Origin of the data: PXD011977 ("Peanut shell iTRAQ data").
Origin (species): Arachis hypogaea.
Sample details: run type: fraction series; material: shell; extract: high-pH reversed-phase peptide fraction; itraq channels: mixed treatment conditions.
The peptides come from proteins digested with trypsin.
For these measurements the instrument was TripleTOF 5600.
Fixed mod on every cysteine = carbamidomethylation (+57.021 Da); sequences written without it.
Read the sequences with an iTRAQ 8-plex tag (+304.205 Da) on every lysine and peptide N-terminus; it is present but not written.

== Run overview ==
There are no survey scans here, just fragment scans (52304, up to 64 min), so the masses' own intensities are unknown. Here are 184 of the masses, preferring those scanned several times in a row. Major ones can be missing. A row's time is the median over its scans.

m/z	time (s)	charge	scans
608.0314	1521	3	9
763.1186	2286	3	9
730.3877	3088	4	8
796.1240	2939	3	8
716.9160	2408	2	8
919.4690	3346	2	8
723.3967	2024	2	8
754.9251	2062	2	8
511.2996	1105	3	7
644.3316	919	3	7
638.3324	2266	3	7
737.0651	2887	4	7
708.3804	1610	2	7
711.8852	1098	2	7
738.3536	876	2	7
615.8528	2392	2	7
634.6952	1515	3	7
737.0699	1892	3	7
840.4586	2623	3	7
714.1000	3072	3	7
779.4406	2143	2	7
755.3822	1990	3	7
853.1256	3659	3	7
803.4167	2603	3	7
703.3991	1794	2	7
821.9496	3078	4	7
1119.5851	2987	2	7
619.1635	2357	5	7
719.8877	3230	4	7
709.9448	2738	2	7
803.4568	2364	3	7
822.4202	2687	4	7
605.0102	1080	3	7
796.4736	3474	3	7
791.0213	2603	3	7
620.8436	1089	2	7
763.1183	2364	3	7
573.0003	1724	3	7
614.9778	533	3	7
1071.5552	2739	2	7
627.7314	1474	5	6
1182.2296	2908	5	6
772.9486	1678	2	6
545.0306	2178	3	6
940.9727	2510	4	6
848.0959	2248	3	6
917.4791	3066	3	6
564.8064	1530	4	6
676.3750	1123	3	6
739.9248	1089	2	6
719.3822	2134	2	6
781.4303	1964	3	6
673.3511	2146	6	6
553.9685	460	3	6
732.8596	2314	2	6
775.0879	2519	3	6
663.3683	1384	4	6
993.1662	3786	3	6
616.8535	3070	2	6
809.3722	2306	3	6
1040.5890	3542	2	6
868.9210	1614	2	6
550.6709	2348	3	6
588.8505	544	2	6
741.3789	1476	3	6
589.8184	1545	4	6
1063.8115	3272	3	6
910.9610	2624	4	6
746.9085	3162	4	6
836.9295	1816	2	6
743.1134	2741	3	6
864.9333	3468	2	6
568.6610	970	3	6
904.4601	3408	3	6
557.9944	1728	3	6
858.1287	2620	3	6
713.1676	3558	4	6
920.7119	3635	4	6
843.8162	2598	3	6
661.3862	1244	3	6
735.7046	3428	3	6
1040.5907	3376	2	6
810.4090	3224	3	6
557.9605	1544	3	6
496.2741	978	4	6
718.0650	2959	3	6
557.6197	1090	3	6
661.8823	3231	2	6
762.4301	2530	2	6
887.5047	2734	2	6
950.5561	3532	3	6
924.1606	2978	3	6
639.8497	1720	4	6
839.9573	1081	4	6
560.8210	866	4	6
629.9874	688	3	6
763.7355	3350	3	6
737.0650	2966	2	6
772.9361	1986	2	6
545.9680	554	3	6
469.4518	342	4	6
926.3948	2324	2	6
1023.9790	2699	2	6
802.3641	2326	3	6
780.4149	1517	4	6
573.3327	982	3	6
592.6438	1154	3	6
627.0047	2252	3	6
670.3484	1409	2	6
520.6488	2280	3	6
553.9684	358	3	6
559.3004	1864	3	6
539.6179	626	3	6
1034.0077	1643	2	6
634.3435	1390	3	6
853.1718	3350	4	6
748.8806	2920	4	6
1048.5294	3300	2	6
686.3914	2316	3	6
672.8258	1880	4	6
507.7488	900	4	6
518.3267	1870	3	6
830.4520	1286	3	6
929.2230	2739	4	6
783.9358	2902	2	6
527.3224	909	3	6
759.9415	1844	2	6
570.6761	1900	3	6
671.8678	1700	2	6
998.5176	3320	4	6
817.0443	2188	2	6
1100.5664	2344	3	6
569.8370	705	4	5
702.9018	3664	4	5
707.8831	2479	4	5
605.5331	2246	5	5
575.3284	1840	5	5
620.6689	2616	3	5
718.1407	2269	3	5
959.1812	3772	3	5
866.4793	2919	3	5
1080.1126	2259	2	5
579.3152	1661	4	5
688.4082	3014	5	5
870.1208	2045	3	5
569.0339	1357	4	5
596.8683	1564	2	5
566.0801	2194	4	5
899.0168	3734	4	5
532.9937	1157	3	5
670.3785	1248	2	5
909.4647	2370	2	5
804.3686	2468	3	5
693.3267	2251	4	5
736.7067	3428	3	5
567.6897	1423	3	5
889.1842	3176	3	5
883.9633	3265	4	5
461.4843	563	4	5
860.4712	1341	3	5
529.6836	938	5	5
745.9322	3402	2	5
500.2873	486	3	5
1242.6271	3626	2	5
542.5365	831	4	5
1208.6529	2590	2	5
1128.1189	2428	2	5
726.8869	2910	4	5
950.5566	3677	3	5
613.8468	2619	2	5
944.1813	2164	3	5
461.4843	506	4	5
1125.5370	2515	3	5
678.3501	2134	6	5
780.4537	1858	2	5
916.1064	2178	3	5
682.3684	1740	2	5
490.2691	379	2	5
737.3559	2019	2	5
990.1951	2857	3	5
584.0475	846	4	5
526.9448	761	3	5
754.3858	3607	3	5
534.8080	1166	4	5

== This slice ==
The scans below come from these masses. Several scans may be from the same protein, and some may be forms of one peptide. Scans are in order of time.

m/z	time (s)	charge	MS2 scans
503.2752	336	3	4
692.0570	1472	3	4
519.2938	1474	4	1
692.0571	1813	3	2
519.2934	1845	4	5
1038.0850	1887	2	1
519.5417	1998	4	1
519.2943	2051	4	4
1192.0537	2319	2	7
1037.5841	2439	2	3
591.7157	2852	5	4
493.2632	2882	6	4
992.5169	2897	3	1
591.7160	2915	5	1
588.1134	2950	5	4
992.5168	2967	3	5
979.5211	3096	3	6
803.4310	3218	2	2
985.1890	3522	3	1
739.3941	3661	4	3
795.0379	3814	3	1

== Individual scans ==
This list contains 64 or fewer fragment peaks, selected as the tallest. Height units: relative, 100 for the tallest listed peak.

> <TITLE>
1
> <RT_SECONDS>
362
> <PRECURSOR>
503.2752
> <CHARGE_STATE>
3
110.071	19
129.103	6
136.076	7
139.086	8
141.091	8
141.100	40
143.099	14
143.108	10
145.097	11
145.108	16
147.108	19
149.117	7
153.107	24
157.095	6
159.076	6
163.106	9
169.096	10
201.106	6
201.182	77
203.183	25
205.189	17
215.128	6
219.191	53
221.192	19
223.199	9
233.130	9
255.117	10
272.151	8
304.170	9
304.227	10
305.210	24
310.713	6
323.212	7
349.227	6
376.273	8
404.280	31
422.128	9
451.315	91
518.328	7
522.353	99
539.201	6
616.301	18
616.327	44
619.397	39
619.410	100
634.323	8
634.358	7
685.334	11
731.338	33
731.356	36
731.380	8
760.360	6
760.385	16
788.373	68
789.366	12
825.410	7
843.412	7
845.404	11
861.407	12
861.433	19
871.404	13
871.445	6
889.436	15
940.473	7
Marked peaks: y(3) (619.410), y(2) (522.353), y(1) (451.315), b(5) (788.373), b(3)-H2O (616.327), b(4) (731.356), b(1) (404.280), intact tag (305.210), b(6) (889.436), b(6)-H2O (871.404), b(3) (634.323)
Ranked matches: {"VDDN[Ammonia-loss]GTPAK": "75%"}

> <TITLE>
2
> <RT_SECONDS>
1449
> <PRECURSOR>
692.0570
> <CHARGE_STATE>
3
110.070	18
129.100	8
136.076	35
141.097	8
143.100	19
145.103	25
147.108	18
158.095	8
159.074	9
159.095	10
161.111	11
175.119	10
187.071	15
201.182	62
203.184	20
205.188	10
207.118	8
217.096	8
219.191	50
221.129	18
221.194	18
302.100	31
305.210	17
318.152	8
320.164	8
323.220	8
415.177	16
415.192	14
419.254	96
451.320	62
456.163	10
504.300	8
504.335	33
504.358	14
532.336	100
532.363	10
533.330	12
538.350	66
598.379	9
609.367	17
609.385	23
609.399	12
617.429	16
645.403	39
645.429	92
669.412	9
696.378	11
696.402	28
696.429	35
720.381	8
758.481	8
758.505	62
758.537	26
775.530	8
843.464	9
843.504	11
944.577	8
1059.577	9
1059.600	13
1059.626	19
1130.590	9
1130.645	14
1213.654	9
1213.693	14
Marked peaks: b(2) (532.336), b(1) (419.254), b(3) (645.429), y(2) (538.350), y(1) (451.320), b(4) (758.505), y(4) (696.429), a(2) (504.335), Q[Deamidated]GD internal (302.100), y(3) (609.385), intact tag (305.210), a(3) (617.429), Q[Deamidated]G internal (187.071), b(8) (1130.645), b(7) (1059.600), y(5) (843.504), y(8) (1130.590), b(9)-H2O (1213.654), b(6) (944.577), ATF internal (320.164)
Ranked matches: {"NLILQ[Deamidated]GDATFSASK": "95%"}

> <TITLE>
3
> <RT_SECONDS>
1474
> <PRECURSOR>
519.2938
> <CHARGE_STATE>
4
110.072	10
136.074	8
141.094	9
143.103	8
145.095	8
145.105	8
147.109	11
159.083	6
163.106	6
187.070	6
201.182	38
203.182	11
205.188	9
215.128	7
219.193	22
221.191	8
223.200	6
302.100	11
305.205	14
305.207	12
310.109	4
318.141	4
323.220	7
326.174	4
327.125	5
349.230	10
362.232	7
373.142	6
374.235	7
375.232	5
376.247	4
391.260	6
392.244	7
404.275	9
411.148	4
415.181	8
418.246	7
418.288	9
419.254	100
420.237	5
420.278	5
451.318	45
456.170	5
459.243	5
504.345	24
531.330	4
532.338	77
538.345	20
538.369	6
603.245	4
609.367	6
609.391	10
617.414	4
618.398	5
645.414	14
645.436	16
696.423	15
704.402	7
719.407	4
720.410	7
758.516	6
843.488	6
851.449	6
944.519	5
Same neutral mass as scan 2, in a different charge state and at about the same time. Shared peaks include scan 2's b(2), b(3), b(4), y(1), y(2), y(3), y(4) and y(5).
Marked peaks: b(1) (419.254), b(2) (532.338), y(1) (451.318), a(2) (504.345), y(2) (538.345), y(4) (696.423), b(3) (645.414), Q[Deamidated]GD internal (302.100), y(3) (609.391), LQ[Deamidated]GD internal (415.181), a(1) (391.260), y(5) (843.488), b(4) (758.516), Q[Deamidated]G internal (187.070), y(6) (944.519)
Ranked matches: {"NLILQ[Deamidated]GDATFSASK": "65%", "NLILQGDATFSASK as its M+1 isotope": "30%"}
The 1 Da shift has two readings: isotope or deamidation.

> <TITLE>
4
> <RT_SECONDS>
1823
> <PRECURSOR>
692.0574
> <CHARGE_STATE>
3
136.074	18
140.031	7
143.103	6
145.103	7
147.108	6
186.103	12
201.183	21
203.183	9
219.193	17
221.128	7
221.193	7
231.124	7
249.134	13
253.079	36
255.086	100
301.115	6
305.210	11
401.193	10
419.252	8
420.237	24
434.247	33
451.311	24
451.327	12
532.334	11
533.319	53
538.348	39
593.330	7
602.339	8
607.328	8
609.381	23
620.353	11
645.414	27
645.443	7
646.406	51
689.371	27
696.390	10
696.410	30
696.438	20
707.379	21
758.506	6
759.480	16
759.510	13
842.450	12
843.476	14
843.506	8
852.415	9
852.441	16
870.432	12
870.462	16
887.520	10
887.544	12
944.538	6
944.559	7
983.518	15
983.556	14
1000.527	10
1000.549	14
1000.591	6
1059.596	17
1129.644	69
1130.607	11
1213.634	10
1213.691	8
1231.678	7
The same precursor as scan 2, but 6 min later. A modification may sit on another residue here, which would move the fragments between the two sites. Recurring here: scan 2's b(6), b(7), y(1), y(2), y(3) and y(8).
Marked peaks: b(2) (533.319), b(3) (646.406), y(2) (538.348), y(4) (696.410), y(1) (451.311), b(1) (420.237), y(3) (609.381), b(7) (1059.596), b(4) (759.480), y(5) (843.476), b(5) (887.544), intact tag (305.210), y(8) (1130.607), b(9)-H2O (1213.691), b(9) (1231.678), b(6) (944.559), y(6) (944.538)
Ranked matches: {"N[Deamidated]LILQGDATFSASK": "98%"}

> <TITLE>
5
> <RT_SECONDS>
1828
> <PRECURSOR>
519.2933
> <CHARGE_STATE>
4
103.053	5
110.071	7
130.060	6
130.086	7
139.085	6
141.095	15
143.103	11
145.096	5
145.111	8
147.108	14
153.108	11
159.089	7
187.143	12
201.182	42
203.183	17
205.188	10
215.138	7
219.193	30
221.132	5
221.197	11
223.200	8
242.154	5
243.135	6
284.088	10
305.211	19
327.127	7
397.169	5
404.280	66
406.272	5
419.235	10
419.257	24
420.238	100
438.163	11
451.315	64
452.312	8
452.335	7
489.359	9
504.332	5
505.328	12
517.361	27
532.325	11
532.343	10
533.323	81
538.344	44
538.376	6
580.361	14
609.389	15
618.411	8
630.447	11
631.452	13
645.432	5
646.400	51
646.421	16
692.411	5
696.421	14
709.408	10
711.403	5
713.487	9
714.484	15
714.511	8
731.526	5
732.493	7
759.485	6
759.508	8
The same neutral mass as scan 2, at another charge, but 6 min later. A modification may sit on another residue here, which would move the fragments between the two sites. Recurring here: scan 2's y(1), y(2), y(3) and y(4).
Marked peaks: b(1) (420.238), b(2) (533.323), y(1) (451.315), b(3) (646.400), y(2) (538.344), intact tag (305.211), y(3) (609.389), y(4) (696.421), a(2) (505.328), a(3) (618.411), b(4) (759.485)
Ranked matches: {"N[Deamidated]LILQGDATFSASK": "98%"}

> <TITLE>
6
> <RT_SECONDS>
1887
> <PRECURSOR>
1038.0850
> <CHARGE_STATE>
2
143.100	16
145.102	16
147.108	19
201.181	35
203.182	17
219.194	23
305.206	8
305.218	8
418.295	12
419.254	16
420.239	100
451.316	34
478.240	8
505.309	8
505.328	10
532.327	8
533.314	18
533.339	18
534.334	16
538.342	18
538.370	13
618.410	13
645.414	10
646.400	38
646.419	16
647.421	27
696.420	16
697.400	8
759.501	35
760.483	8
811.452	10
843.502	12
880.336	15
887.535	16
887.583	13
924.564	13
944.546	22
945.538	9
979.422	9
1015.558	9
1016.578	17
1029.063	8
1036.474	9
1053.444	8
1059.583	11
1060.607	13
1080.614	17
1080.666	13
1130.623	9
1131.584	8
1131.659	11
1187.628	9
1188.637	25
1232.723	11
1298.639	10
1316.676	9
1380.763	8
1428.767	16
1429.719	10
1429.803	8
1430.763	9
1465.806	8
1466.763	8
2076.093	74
Marked peaks: b(1) (420.239), b(3) (646.400), b(4) (759.501), y(1) (451.316), y(9) isotope (1188.637), y(6) (944.546), y(2) (538.342), b(2) (533.314), y(4) (696.420), y(11) (1428.767), b(5) (887.535), a(3) (618.410), y(5) (843.502), b(7) (1059.583), y(10)-NH3 (1298.639), a(2) (505.328), b(8) (1130.623), y(9) (1187.628), y(7) (1015.558), precursor-NH3^2 (1029.063), b(11) (1465.806)
Ranked matches: {"N[Deamidated]LILQGDATFSASK as its M+1 isotope": "90%"}

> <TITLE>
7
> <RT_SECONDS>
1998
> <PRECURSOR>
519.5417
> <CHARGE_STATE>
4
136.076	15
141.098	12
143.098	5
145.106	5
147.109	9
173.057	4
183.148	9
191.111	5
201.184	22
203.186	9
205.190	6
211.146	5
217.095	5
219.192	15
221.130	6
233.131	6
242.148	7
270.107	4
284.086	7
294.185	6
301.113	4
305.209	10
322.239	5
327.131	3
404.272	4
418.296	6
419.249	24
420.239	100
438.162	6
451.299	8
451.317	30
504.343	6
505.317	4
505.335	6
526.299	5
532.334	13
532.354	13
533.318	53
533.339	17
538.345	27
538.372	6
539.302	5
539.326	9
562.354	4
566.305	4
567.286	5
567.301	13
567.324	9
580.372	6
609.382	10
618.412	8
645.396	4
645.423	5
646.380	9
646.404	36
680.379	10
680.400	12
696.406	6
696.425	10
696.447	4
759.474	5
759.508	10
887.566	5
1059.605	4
Marked peaks: b(1) (420.239), b(2) (533.318), b(3) (646.404), y(1) (451.317), y(2) (538.345), intact tag (305.209), y(3) (609.382), y(4) (696.425), a(3) (618.412), LQ internal (242.148), a(2) (505.335), b(5) (887.566), GD internal (173.057), b(7) (1059.605), QGD internal (301.113)
Ranked matches: {"N[Deamidated]LILQGDATFSASK as its M+1 isotope": "60%", "N[Deamidated]LILQ[Deamidated]GDATFSASK": "25%"}
The 1 Da shift has two readings: isotope or deamidation.

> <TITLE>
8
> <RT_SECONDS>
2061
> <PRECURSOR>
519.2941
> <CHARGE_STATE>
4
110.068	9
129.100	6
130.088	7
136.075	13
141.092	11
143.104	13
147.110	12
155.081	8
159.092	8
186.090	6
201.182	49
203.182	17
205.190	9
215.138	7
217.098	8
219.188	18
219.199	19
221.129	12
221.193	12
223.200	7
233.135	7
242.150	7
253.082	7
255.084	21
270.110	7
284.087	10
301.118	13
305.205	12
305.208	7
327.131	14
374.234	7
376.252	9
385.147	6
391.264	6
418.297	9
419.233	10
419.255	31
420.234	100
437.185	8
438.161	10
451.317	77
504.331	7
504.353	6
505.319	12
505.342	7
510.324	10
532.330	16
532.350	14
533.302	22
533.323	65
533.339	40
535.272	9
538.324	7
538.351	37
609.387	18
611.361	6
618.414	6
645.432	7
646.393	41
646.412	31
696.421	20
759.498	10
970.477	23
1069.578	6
Same neutral mass as scan 2, at another charge, but 10 min later. A modification may sit on another residue here, which would move the fragments between the two sites. The peaks in common include that scan's y(1), y(2), y(3) and y(4).
Marked peaks: b(1) (420.234), y(1) (451.317), b(2) (533.323), y(2) (538.351), b(3) (646.412), y(4) (696.421), y(3) (609.387), b(4) (759.498), a(3) (618.414)
Ranked matches: {"N[Deamidated]LILQGDATFSASK": "98%"}

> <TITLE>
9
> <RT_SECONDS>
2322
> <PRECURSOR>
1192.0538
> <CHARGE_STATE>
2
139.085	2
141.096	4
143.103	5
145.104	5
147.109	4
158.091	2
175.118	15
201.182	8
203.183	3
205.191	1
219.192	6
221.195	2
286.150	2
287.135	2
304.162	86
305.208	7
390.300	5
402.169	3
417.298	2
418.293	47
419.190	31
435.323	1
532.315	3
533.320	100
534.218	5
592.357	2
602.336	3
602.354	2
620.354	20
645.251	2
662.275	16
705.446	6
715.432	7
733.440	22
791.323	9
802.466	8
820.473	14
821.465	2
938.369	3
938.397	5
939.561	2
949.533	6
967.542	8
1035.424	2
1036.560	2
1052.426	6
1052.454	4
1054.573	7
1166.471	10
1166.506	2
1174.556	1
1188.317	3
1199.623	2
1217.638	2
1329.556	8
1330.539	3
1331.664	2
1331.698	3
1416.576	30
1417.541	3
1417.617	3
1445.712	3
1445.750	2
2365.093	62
Marked peaks: b(2) (533.320), y(2) (304.162), b(1) (418.293), y(3) (419.190), y(11) (1416.576), b(4) (733.440), b(3) (620.354), y(5) (662.275), y(1) (175.118), b(5) (820.473), y(9) (1166.471), y(6) (791.323), y(10) (1329.556), b(5)-H2O (802.466), b(6) (967.542), b(4)-H2O (715.432), b(7) (1054.573), b(6)-H2O (949.533), a(4) (705.446), y(8) (1052.426), y(7) (938.397), a(1) (390.300), y(4) (534.218), b(10) (1445.712), y(3)-NH3 (402.169), y(5)-NH3 (645.251), b(8) (1217.638), b(7)-H2O (1036.560), b(3)-H2O (602.354), y(2)-NH3 (287.135), a(3) (592.357), b(9) (1331.664), y(2)-H2O (286.150), b(8)-H2O (1199.623), y(1)-NH3 (158.091)
Ranked matches: {"LDSLSFSYNNFEQDDER": "99%"}

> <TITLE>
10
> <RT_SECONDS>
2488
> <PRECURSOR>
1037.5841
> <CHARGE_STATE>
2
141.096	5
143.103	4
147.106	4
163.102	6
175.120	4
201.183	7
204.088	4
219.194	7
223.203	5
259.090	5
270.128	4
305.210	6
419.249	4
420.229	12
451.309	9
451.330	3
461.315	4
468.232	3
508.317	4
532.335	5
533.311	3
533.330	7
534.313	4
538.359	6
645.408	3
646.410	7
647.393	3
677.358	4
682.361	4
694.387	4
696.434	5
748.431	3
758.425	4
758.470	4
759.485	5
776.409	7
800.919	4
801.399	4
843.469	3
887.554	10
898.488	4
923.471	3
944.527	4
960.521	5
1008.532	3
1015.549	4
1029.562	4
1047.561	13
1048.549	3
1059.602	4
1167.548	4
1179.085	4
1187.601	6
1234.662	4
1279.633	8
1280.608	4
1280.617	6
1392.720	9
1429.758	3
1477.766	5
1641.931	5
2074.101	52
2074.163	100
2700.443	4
Marked peaks: precursor (2074.163), b(5) (887.554), b(2) (533.330), b(3) (646.410), y(2) (538.359), y(9) (1187.601), b(4) (759.485), b(7) (1059.602), y(6) (944.527)
Ranked matches: {"N[Deamidated]LILQGDATFSASK": "40%"}

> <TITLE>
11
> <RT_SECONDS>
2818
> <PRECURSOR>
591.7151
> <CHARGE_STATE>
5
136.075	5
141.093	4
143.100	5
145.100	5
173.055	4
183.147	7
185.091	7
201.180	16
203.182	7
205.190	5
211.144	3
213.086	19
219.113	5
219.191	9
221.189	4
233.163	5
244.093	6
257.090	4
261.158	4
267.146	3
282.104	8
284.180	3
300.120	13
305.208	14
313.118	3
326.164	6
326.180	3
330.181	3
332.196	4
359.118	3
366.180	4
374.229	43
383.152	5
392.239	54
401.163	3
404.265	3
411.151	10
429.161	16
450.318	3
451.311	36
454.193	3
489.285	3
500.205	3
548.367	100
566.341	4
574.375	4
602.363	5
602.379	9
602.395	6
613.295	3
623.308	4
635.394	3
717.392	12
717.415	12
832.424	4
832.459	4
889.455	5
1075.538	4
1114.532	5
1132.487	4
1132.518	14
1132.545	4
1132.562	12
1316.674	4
Marked peaks: y(2) (548.367), b(1) (392.239), y(1) (451.311), PD internal (213.086), PDSE internal (429.161), PDS internal (300.120), b(4) (717.415), b(3) (602.379), PD-CO internal (185.091), PI-CO internal (183.147), N[Deamidated]GA internal (244.093), b(6) (889.455), FI-CO internal (233.163), AF internal (219.113), b(9)-H2O (1114.532), b(8) (1075.538), b(5) (832.424), FI internal (261.158), b(9) (1132.545), IAF internal (332.196), AFF internal (366.180), N[Deamidated]G internal (173.055), b(11) (1316.674), PI internal (211.144), DN[Deamidated]GA internal (359.118), IDN[Deamidated]G internal (401.163)
Ranked matches: {"SPIDN[Deamidated]GADGIAFFIAAPDSEIPK": "90%"}

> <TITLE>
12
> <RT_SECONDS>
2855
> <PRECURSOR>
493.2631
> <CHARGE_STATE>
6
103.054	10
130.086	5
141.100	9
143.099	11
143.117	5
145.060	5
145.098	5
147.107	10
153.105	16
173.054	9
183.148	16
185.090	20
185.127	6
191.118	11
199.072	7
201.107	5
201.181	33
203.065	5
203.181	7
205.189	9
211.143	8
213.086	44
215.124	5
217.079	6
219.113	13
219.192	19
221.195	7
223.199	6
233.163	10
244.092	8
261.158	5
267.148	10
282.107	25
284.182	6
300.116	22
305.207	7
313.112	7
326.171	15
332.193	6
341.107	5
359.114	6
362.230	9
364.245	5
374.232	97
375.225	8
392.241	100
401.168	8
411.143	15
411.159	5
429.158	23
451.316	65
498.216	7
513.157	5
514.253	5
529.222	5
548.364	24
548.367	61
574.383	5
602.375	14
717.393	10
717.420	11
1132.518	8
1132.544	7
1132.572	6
Same neutral mass as scan 11, at another charge. Shared peaks include scan 11's b(1), b(3), b(4), b(9), y(1) and y(2).
Marked peaks: b(1) (392.241), y(1) (451.316), y(2) (548.367), PDS-H2O internal (282.107), PDSE internal (429.158), PDS internal (300.116), PID internal (326.171), b(3) (602.375), b(4) (717.420), N[Deamidated]GA internal (244.092), b(9) (1132.544), PIDN[Deamidated]G internal (498.216), IAF internal (332.193), a(1) (364.245), a(3) (574.383)
Ranked matches: {"SPIDN[Deamidated]GADGIAFFIAAPDSEIPK": "65%"}

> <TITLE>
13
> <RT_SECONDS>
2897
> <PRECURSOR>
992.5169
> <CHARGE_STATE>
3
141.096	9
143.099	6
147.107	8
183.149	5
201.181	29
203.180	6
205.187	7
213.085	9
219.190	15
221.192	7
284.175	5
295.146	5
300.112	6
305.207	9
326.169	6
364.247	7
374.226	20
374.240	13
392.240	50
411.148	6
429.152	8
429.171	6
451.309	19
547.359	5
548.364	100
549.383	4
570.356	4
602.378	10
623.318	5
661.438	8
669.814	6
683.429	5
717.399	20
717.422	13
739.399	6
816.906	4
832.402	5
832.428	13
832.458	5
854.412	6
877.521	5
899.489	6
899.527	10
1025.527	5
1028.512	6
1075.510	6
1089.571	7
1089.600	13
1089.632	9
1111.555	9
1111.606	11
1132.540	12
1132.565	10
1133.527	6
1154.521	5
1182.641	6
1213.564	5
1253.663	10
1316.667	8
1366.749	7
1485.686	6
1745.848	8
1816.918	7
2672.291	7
Marked peaks: y(2) (548.364), b(1) (392.240), b(4) (717.399), y(1) (451.309), y(7) (1111.606), y(9) (1253.663), b(3) (602.378), y(5) (899.527), a(1) (364.247), y(10) (1366.749), y(8) (1182.641), PID internal (326.169)
Ranked matches: {"SPIDNGADGIAFFIAAPDSEIPK with a sodium ion in place of a proton (+21.982 Da) (unlocalised)": "40%"}

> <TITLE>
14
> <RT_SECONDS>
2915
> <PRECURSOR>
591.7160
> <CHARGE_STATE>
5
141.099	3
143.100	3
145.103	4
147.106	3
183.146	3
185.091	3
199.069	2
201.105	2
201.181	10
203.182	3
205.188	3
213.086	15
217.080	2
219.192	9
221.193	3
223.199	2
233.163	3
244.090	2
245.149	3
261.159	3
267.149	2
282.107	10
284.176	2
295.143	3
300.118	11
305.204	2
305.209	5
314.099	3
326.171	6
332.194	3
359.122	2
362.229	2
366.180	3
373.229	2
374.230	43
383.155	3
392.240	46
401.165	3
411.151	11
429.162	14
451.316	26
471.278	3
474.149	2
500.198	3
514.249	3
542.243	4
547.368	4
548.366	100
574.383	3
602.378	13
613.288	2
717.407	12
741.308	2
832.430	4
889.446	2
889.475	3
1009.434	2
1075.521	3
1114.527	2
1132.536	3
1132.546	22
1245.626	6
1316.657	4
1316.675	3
The same precursor as scan 11, but 2 min later. Shared peaks include that scan's b(4), b(5), b(6), b(8), b(9), b(11), y(1) and y(2).
Marked peaks: y(2) (548.366), b(1) (392.240), y(1) (451.316), b(9) (1132.546), PD internal (213.086), PDSE internal (429.162), b(3) (602.378), b(4) (717.407), PDS internal (300.118), PDS-H2O internal (282.107), b(10) (1245.626), PID internal (326.171), intact tag (305.209), b(11) (1316.657), b(5) (832.430), PDSEI internal (542.243), PD-CO internal (185.091), a(3) (574.383), FI-CO internal (233.163), IDN[Deamidated]G internal (401.165), FI internal (261.159), FF internal (295.143), b(8) (1075.521), b(2)-H2O (471.278), AFF internal (366.180), IAF internal (332.194), SE internal (217.080), FF-CO internal (267.149), N[Deamidated]GA internal (244.090), SE-H2O internal (199.069), b(6) (889.446), b(9)-H2O (1114.527)
Ranked matches: {"SPIDN[Deamidated]GADGIAFFIAAPDSEIPK": "99%"}

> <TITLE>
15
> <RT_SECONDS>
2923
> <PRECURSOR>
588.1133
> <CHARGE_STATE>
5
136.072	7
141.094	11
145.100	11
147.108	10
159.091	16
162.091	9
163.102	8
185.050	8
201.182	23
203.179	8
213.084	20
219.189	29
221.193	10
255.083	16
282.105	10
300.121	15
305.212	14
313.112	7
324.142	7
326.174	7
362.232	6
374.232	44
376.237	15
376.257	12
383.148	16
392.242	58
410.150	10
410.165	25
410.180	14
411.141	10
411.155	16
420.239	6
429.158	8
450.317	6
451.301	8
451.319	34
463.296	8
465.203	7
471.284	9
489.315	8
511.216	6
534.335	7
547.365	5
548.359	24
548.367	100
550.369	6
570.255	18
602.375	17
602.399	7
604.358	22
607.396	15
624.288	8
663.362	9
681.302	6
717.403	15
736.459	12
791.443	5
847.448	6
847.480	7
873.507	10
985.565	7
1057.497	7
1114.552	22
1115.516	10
Marked peaks: y(2) (548.367), b(1) (392.242), y(1) (451.319), b(9) (1114.552), b(3) (602.375), b(4) (717.403), intact tag (305.212), b(2)-H2O (471.284), PDSE internal (429.158), b(8) (1057.497)
Ranked matches: {"SPIDN[Ammonia-loss]GADGIAFFIAAPDSEIPK": "35%"}

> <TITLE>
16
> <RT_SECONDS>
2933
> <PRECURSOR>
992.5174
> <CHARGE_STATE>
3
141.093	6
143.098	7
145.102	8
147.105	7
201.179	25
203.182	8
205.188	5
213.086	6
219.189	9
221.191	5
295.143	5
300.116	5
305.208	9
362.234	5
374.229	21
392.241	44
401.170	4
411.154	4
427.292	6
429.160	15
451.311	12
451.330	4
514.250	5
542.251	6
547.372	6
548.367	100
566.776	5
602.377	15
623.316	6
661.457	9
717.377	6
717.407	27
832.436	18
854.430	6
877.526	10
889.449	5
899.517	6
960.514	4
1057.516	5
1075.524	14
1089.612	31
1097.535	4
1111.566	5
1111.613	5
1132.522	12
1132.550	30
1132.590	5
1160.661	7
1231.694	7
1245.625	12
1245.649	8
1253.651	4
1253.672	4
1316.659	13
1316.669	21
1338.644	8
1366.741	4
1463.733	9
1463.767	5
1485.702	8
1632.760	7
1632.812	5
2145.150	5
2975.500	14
Against scan 14, the neutral mass is about 20.99 Da heavier. The peaks in common include that scan's b(1), b(3), b(4), y(1) and y(2).
Marked peaks: y(2) (548.367), b(1) (392.241), b(4) (717.407), b(3) (602.377), y(1) (451.311), y(5) (877.526), y(3) (661.457), y(18) (2145.150), b(8)-NH3 (1057.516), y(7) (1111.613), y(10) (1366.741), y(9) (1253.672)
Ranked matches: {"SPIDNGADGIAFFIAAPDSEIPK, carrying a sodium ion in place of a proton (+21.982 Da) at an undetermined site": "90%"}

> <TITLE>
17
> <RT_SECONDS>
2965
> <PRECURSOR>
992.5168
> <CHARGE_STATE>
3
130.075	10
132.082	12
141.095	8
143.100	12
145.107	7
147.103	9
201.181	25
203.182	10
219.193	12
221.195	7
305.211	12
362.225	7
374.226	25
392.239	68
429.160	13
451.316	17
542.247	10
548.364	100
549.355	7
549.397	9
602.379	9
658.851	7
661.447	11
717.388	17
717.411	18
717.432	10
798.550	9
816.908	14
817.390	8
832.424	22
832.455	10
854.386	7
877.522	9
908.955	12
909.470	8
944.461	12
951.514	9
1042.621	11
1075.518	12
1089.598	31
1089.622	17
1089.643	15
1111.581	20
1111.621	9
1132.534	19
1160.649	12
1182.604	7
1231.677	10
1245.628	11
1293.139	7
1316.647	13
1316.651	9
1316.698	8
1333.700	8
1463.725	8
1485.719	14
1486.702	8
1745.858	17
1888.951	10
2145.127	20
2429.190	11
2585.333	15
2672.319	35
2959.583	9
Same neutral mass and time as scan 16, whose b(3), b(4), y(2), y(3), y(5), y(7) and y(18) are here too. So it is probably the same peptide, although on its own this scan gives no match.
Marked peaks: no ion series assigned
Ranked matches: no confident match

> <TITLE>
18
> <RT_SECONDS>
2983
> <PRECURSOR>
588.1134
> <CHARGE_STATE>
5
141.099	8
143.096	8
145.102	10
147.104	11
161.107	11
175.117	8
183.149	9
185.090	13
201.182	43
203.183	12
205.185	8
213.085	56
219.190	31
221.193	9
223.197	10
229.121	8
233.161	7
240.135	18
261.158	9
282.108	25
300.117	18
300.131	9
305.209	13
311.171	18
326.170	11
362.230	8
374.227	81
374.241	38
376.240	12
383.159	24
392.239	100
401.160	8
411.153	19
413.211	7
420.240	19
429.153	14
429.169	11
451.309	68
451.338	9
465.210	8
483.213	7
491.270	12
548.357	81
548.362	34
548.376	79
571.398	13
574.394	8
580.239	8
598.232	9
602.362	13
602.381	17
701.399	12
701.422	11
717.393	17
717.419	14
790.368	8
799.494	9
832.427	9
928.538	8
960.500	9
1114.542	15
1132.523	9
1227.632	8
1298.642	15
Marked peaks: b(1) (392.239), y(2) (548.376), IDN[Ammonia-loss]G internal (383.159), AAP internal (240.135), b(3) (602.381), b(9) (1114.542), b(11) (1298.642), b(4) (717.419), PDSE internal (429.169), b(10) (1227.632), a(3) (574.394)
Ranked matches: {"SPIDN[Ammonia-loss]GADGIAFFIAAPDSEIPK": "35%"}

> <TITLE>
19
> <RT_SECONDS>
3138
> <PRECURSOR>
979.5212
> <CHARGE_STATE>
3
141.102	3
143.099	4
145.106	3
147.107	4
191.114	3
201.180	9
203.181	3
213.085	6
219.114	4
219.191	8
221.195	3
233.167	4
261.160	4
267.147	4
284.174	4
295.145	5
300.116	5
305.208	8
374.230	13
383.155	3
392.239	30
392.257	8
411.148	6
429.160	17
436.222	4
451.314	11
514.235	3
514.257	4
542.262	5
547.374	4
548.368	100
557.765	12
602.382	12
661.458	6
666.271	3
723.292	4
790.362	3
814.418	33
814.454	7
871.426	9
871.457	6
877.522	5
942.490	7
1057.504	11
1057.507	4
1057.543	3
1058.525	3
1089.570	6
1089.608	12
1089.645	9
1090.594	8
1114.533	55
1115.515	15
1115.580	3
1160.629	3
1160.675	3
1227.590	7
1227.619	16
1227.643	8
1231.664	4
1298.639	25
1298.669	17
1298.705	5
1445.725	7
Against scan 11, this peptide measures about 18.00 Da lighter. The peaks in common include that scan's b(1), b(3), y(1) and y(2). Moved by the same mass: that scan's b(5) to 814.418, b(6) to 871.457, b(9) to 1114.533.
Marked peaks: y(2) (548.368), b(9) (1114.533), b(5) (814.418), b(1) (392.239), b(11) (1298.639), PDSE internal (429.160), b(10) (1227.619), b(3) (602.382), y(7) (1089.608), y(1) (451.314), b(12) (1445.725), b(7) (942.490), PD internal (213.085), y(3) (661.458), b(6) (871.457), FF internal (295.145), PDS internal (300.116), y(5) (877.522), FF-CO internal (267.147), FI internal (261.160), AF internal (219.114), y(9) (1231.664), b(8) (1057.507), y(8) (1160.629), IDN[Ammonia-loss]G internal (383.155)
Ranked matches: {"SPIDN[Ammonia-loss]GADGIAFFIAAPDSEIPK": "75%"}

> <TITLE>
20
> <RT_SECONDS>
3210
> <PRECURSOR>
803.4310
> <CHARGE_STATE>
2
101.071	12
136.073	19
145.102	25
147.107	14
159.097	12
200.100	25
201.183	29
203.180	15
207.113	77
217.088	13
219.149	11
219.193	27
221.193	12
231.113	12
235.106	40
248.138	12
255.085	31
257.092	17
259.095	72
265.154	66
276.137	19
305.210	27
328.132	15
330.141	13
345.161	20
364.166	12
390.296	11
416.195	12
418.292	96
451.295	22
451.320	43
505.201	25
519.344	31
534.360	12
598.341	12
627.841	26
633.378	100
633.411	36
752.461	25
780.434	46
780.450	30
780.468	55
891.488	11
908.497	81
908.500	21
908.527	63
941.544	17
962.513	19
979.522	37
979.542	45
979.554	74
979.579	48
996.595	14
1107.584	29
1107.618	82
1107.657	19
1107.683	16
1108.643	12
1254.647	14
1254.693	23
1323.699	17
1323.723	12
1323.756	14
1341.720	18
Marked peaks: b(3) (633.378), b(1) (418.292), b(7) (1107.618), b(6) (979.554), y(2) (265.154), b(5) (908.527), b(2) (519.344), b(4) (780.450), a(4) (752.461), b(8) (1254.693), b(6)-NH3 (962.513), b(9) (1341.720), b(9)-H2O (1323.699), imm. Q (101.071), b(5)-NH3 (891.488), a(1) (390.296)
Ranked matches: {"LTNFQAQFSFV": "99%"}

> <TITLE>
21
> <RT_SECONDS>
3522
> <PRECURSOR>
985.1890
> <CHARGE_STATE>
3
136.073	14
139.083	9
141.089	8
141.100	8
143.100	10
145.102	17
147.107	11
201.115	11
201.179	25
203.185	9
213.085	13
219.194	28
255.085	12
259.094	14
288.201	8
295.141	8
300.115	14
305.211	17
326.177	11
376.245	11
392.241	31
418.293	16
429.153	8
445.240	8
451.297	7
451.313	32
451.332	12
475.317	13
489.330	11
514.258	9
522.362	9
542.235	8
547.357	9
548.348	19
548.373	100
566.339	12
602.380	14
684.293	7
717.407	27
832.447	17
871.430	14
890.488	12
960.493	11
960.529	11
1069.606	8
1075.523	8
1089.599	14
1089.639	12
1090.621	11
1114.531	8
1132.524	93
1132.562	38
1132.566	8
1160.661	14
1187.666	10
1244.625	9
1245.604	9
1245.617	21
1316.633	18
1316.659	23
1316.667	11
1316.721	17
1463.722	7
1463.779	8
Compared with scan 11, this peptide measures about 0.99 Da lighter. Shared peaks include scan 11's b(1), b(3), b(4), y(1) and y(2).
Marked peaks: y(2) (548.373), y(1) (451.313), b(1) (392.241), b(4) (717.407), intact tag (305.211), y(7) (1089.599), y(8) (1160.661), b(3) (602.380), PDS internal (300.115), b(6)-NH3 (871.430), b(10) (1244.625), b(9)-NH3 (1114.531)
Ranked matches: {"SPIDNGADGIAFFIAAPDSEIPK": "90%"}

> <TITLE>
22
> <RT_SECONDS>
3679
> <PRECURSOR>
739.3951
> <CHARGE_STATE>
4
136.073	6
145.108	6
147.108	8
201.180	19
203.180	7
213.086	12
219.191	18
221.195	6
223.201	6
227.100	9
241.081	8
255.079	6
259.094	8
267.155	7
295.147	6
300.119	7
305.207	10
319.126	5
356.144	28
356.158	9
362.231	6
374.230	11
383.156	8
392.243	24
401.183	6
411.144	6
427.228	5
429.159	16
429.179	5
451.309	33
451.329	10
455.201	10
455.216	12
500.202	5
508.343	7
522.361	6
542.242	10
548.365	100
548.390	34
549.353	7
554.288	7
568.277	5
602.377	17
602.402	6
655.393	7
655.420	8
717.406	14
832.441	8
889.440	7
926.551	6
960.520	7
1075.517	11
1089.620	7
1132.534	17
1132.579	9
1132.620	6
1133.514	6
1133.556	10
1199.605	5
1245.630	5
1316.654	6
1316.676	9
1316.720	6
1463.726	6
Same neutral mass as scan 14, at another charge, but 13 min later. Shared peaks include that scan's b(4), b(5), b(6), b(8), b(9), b(10), b(11) and y(2).
Marked peaks: y(2) (548.365), b(1) (392.243), b(9) (1132.534), b(3) (602.377), PDSE internal (429.159), b(4) (717.406), b(8) (1075.517), PDSEI internal (542.242), b(5) (832.441), PDS internal (300.119), b(6) (889.440), y(7) (1089.620), b(12) (1463.726), b(11) (1316.654), b(10) (1245.630)
Ranked matches: {"SPIDN[Deamidated]GADGIAFFIAAPDSEIPK": "98%"}

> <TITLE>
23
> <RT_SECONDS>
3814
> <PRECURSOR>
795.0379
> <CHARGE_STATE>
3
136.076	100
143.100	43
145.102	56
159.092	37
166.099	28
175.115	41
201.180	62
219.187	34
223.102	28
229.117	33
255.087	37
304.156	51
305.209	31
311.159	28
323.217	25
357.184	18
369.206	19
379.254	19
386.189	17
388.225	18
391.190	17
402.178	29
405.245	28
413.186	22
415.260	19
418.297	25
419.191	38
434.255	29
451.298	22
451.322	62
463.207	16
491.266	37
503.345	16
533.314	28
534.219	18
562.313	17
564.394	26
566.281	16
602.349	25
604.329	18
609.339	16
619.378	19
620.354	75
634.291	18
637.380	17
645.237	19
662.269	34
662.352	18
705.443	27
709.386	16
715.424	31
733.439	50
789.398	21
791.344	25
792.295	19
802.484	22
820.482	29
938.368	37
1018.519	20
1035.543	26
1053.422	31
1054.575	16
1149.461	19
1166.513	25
The same neutral mass as scan 9, in a different charge state, but 25 min later. Shared peaks include that scan's b(3), b(4), b(5), b(7), y(2), y(3), y(4) and y(5).
Marked peaks: imm. Y (136.076), b(3) (620.354), y(2) (304.156), b(4) (733.439), y(3) (419.191), y(7) (938.368), y(5) (662.269), b(4)-H2O (715.424), b(5) (820.482), b(2) (533.314), a(4) (705.443), b(1) (418.297), b(3)-H2O (602.349), y(5)-NH3 (645.237), y(9)-NH3 (1149.461), y(4) (534.219), b(7) (1054.575)
Ranked matches: {"LDSLSFSYNNFEQDDER": "99%"}

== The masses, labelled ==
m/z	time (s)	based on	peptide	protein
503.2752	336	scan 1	VDDN[Ammonia-loss]GTPAK (uncertain)	Alpha-methyl-mannoside-specific lectin (Q70DJ5), if the peptide is right
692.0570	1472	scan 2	NLILQ[Deamidated]GDATFSASK	Alpha-methyl-mannoside-specific lectin (Q70DJ5)
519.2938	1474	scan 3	NLILQ[Deamidated]GDATFSASK (uncertain)	Alpha-methyl-mannoside-specific lectin (Q70DJ5)
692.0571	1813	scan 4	N[Deamidated]LILQGDATFSASK	Alpha-methyl-mannoside-specific lectin (Q70DJ5)
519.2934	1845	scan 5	N[Deamidated]LILQGDATFSASK	Alpha-methyl-mannoside-specific lectin (Q70DJ5)
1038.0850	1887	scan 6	N[Deamidated]LILQGDATFSASK as its M+1 isotope	Alpha-methyl-mannoside-specific lectin (Q70DJ5)
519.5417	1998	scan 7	N[Deamidated]LILQGDATFSASK as its M+1 isotope (uncertain)	Alpha-methyl-mannoside-specific lectin (Q70DJ5)
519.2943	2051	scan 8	N[Deamidated]LILQGDATFSASK	Alpha-methyl-mannoside-specific lectin (Q70DJ5)
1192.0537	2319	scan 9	LDSLSFSYNNFEQDDER	a variant or close relative of Alpha-methyl-mannoside-specific lectin (Q70DJ5)
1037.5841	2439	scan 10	N[Deamidated]LILQGDATFSASK (only a guess)	Alpha-methyl-mannoside-specific lectin (Q70DJ5), if the peptide is right
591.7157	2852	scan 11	SPIDN[Deamidated]GADGIAFFIAAPDSEIPK	Alpha-methyl-mannoside-specific lectin (Q70DJ5)
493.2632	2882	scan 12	SPIDN[Deamidated]GADGIAFFIAAPDSEIPK (uncertain)	Alpha-methyl-mannoside-specific lectin (Q70DJ5), if the peptide is right
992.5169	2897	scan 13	SPIDNGADGIAFFIAAPDSEIPK with a sodium ion in place of a proton (+21.982 Da); the site is not settled (only a guess)	Alpha-methyl-mannoside-specific lectin (Q70DJ5), if the peptide is right
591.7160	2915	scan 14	SPIDN[Deamidated]GADGIAFFIAAPDSEIPK	Alpha-methyl-mannoside-specific lectin (Q70DJ5)
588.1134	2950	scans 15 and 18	SPIDN[Ammonia-loss]GADGIAFFIAAPDSEIPK (only a guess)	Alpha-methyl-mannoside-specific lectin (Q70DJ5), if the peptide is right
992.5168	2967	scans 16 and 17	SPIDNGADGIAFFIAAPDSEIPK, carrying a sodium ion in place of a proton (+21.982 Da) at an undetermined site	Alpha-methyl-mannoside-specific lectin (Q70DJ5)
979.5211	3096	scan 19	SPIDN[Ammonia-loss]GADGIAFFIAAPDSEIPK (uncertain)	Alpha-methyl-mannoside-specific lectin (Q70DJ5), if the peptide is right
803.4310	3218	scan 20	LTNFQAQFSFV	Alpha-methyl-mannoside-specific lectin (Q70DJ5)
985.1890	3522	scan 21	SPIDNGADGIAFFIAAPDSEIPK	Alpha-methyl-mannoside-specific lectin (Q70DJ5)
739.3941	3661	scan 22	SPIDN[Deamidated]GADGIAFFIAAPDSEIPK	Alpha-methyl-mannoside-specific lectin (Q70DJ5)
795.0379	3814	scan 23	LDSLSFSYNNFEQDDER	a variant or close relative of Alpha-methyl-mannoside-specific lectin (Q70DJ5)

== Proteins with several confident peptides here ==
- Scans 2, 3, 4, 5, 6, 7, 8, 9, 11, 14, 16, 20, 21, 22 and 23: 4 peptides of Alpha-methyl-mannoside-specific lectin (Q70DJ5) or of its close relatives. Scans 1, 10, 12, 13, 15, 18 and 19 may belong here too.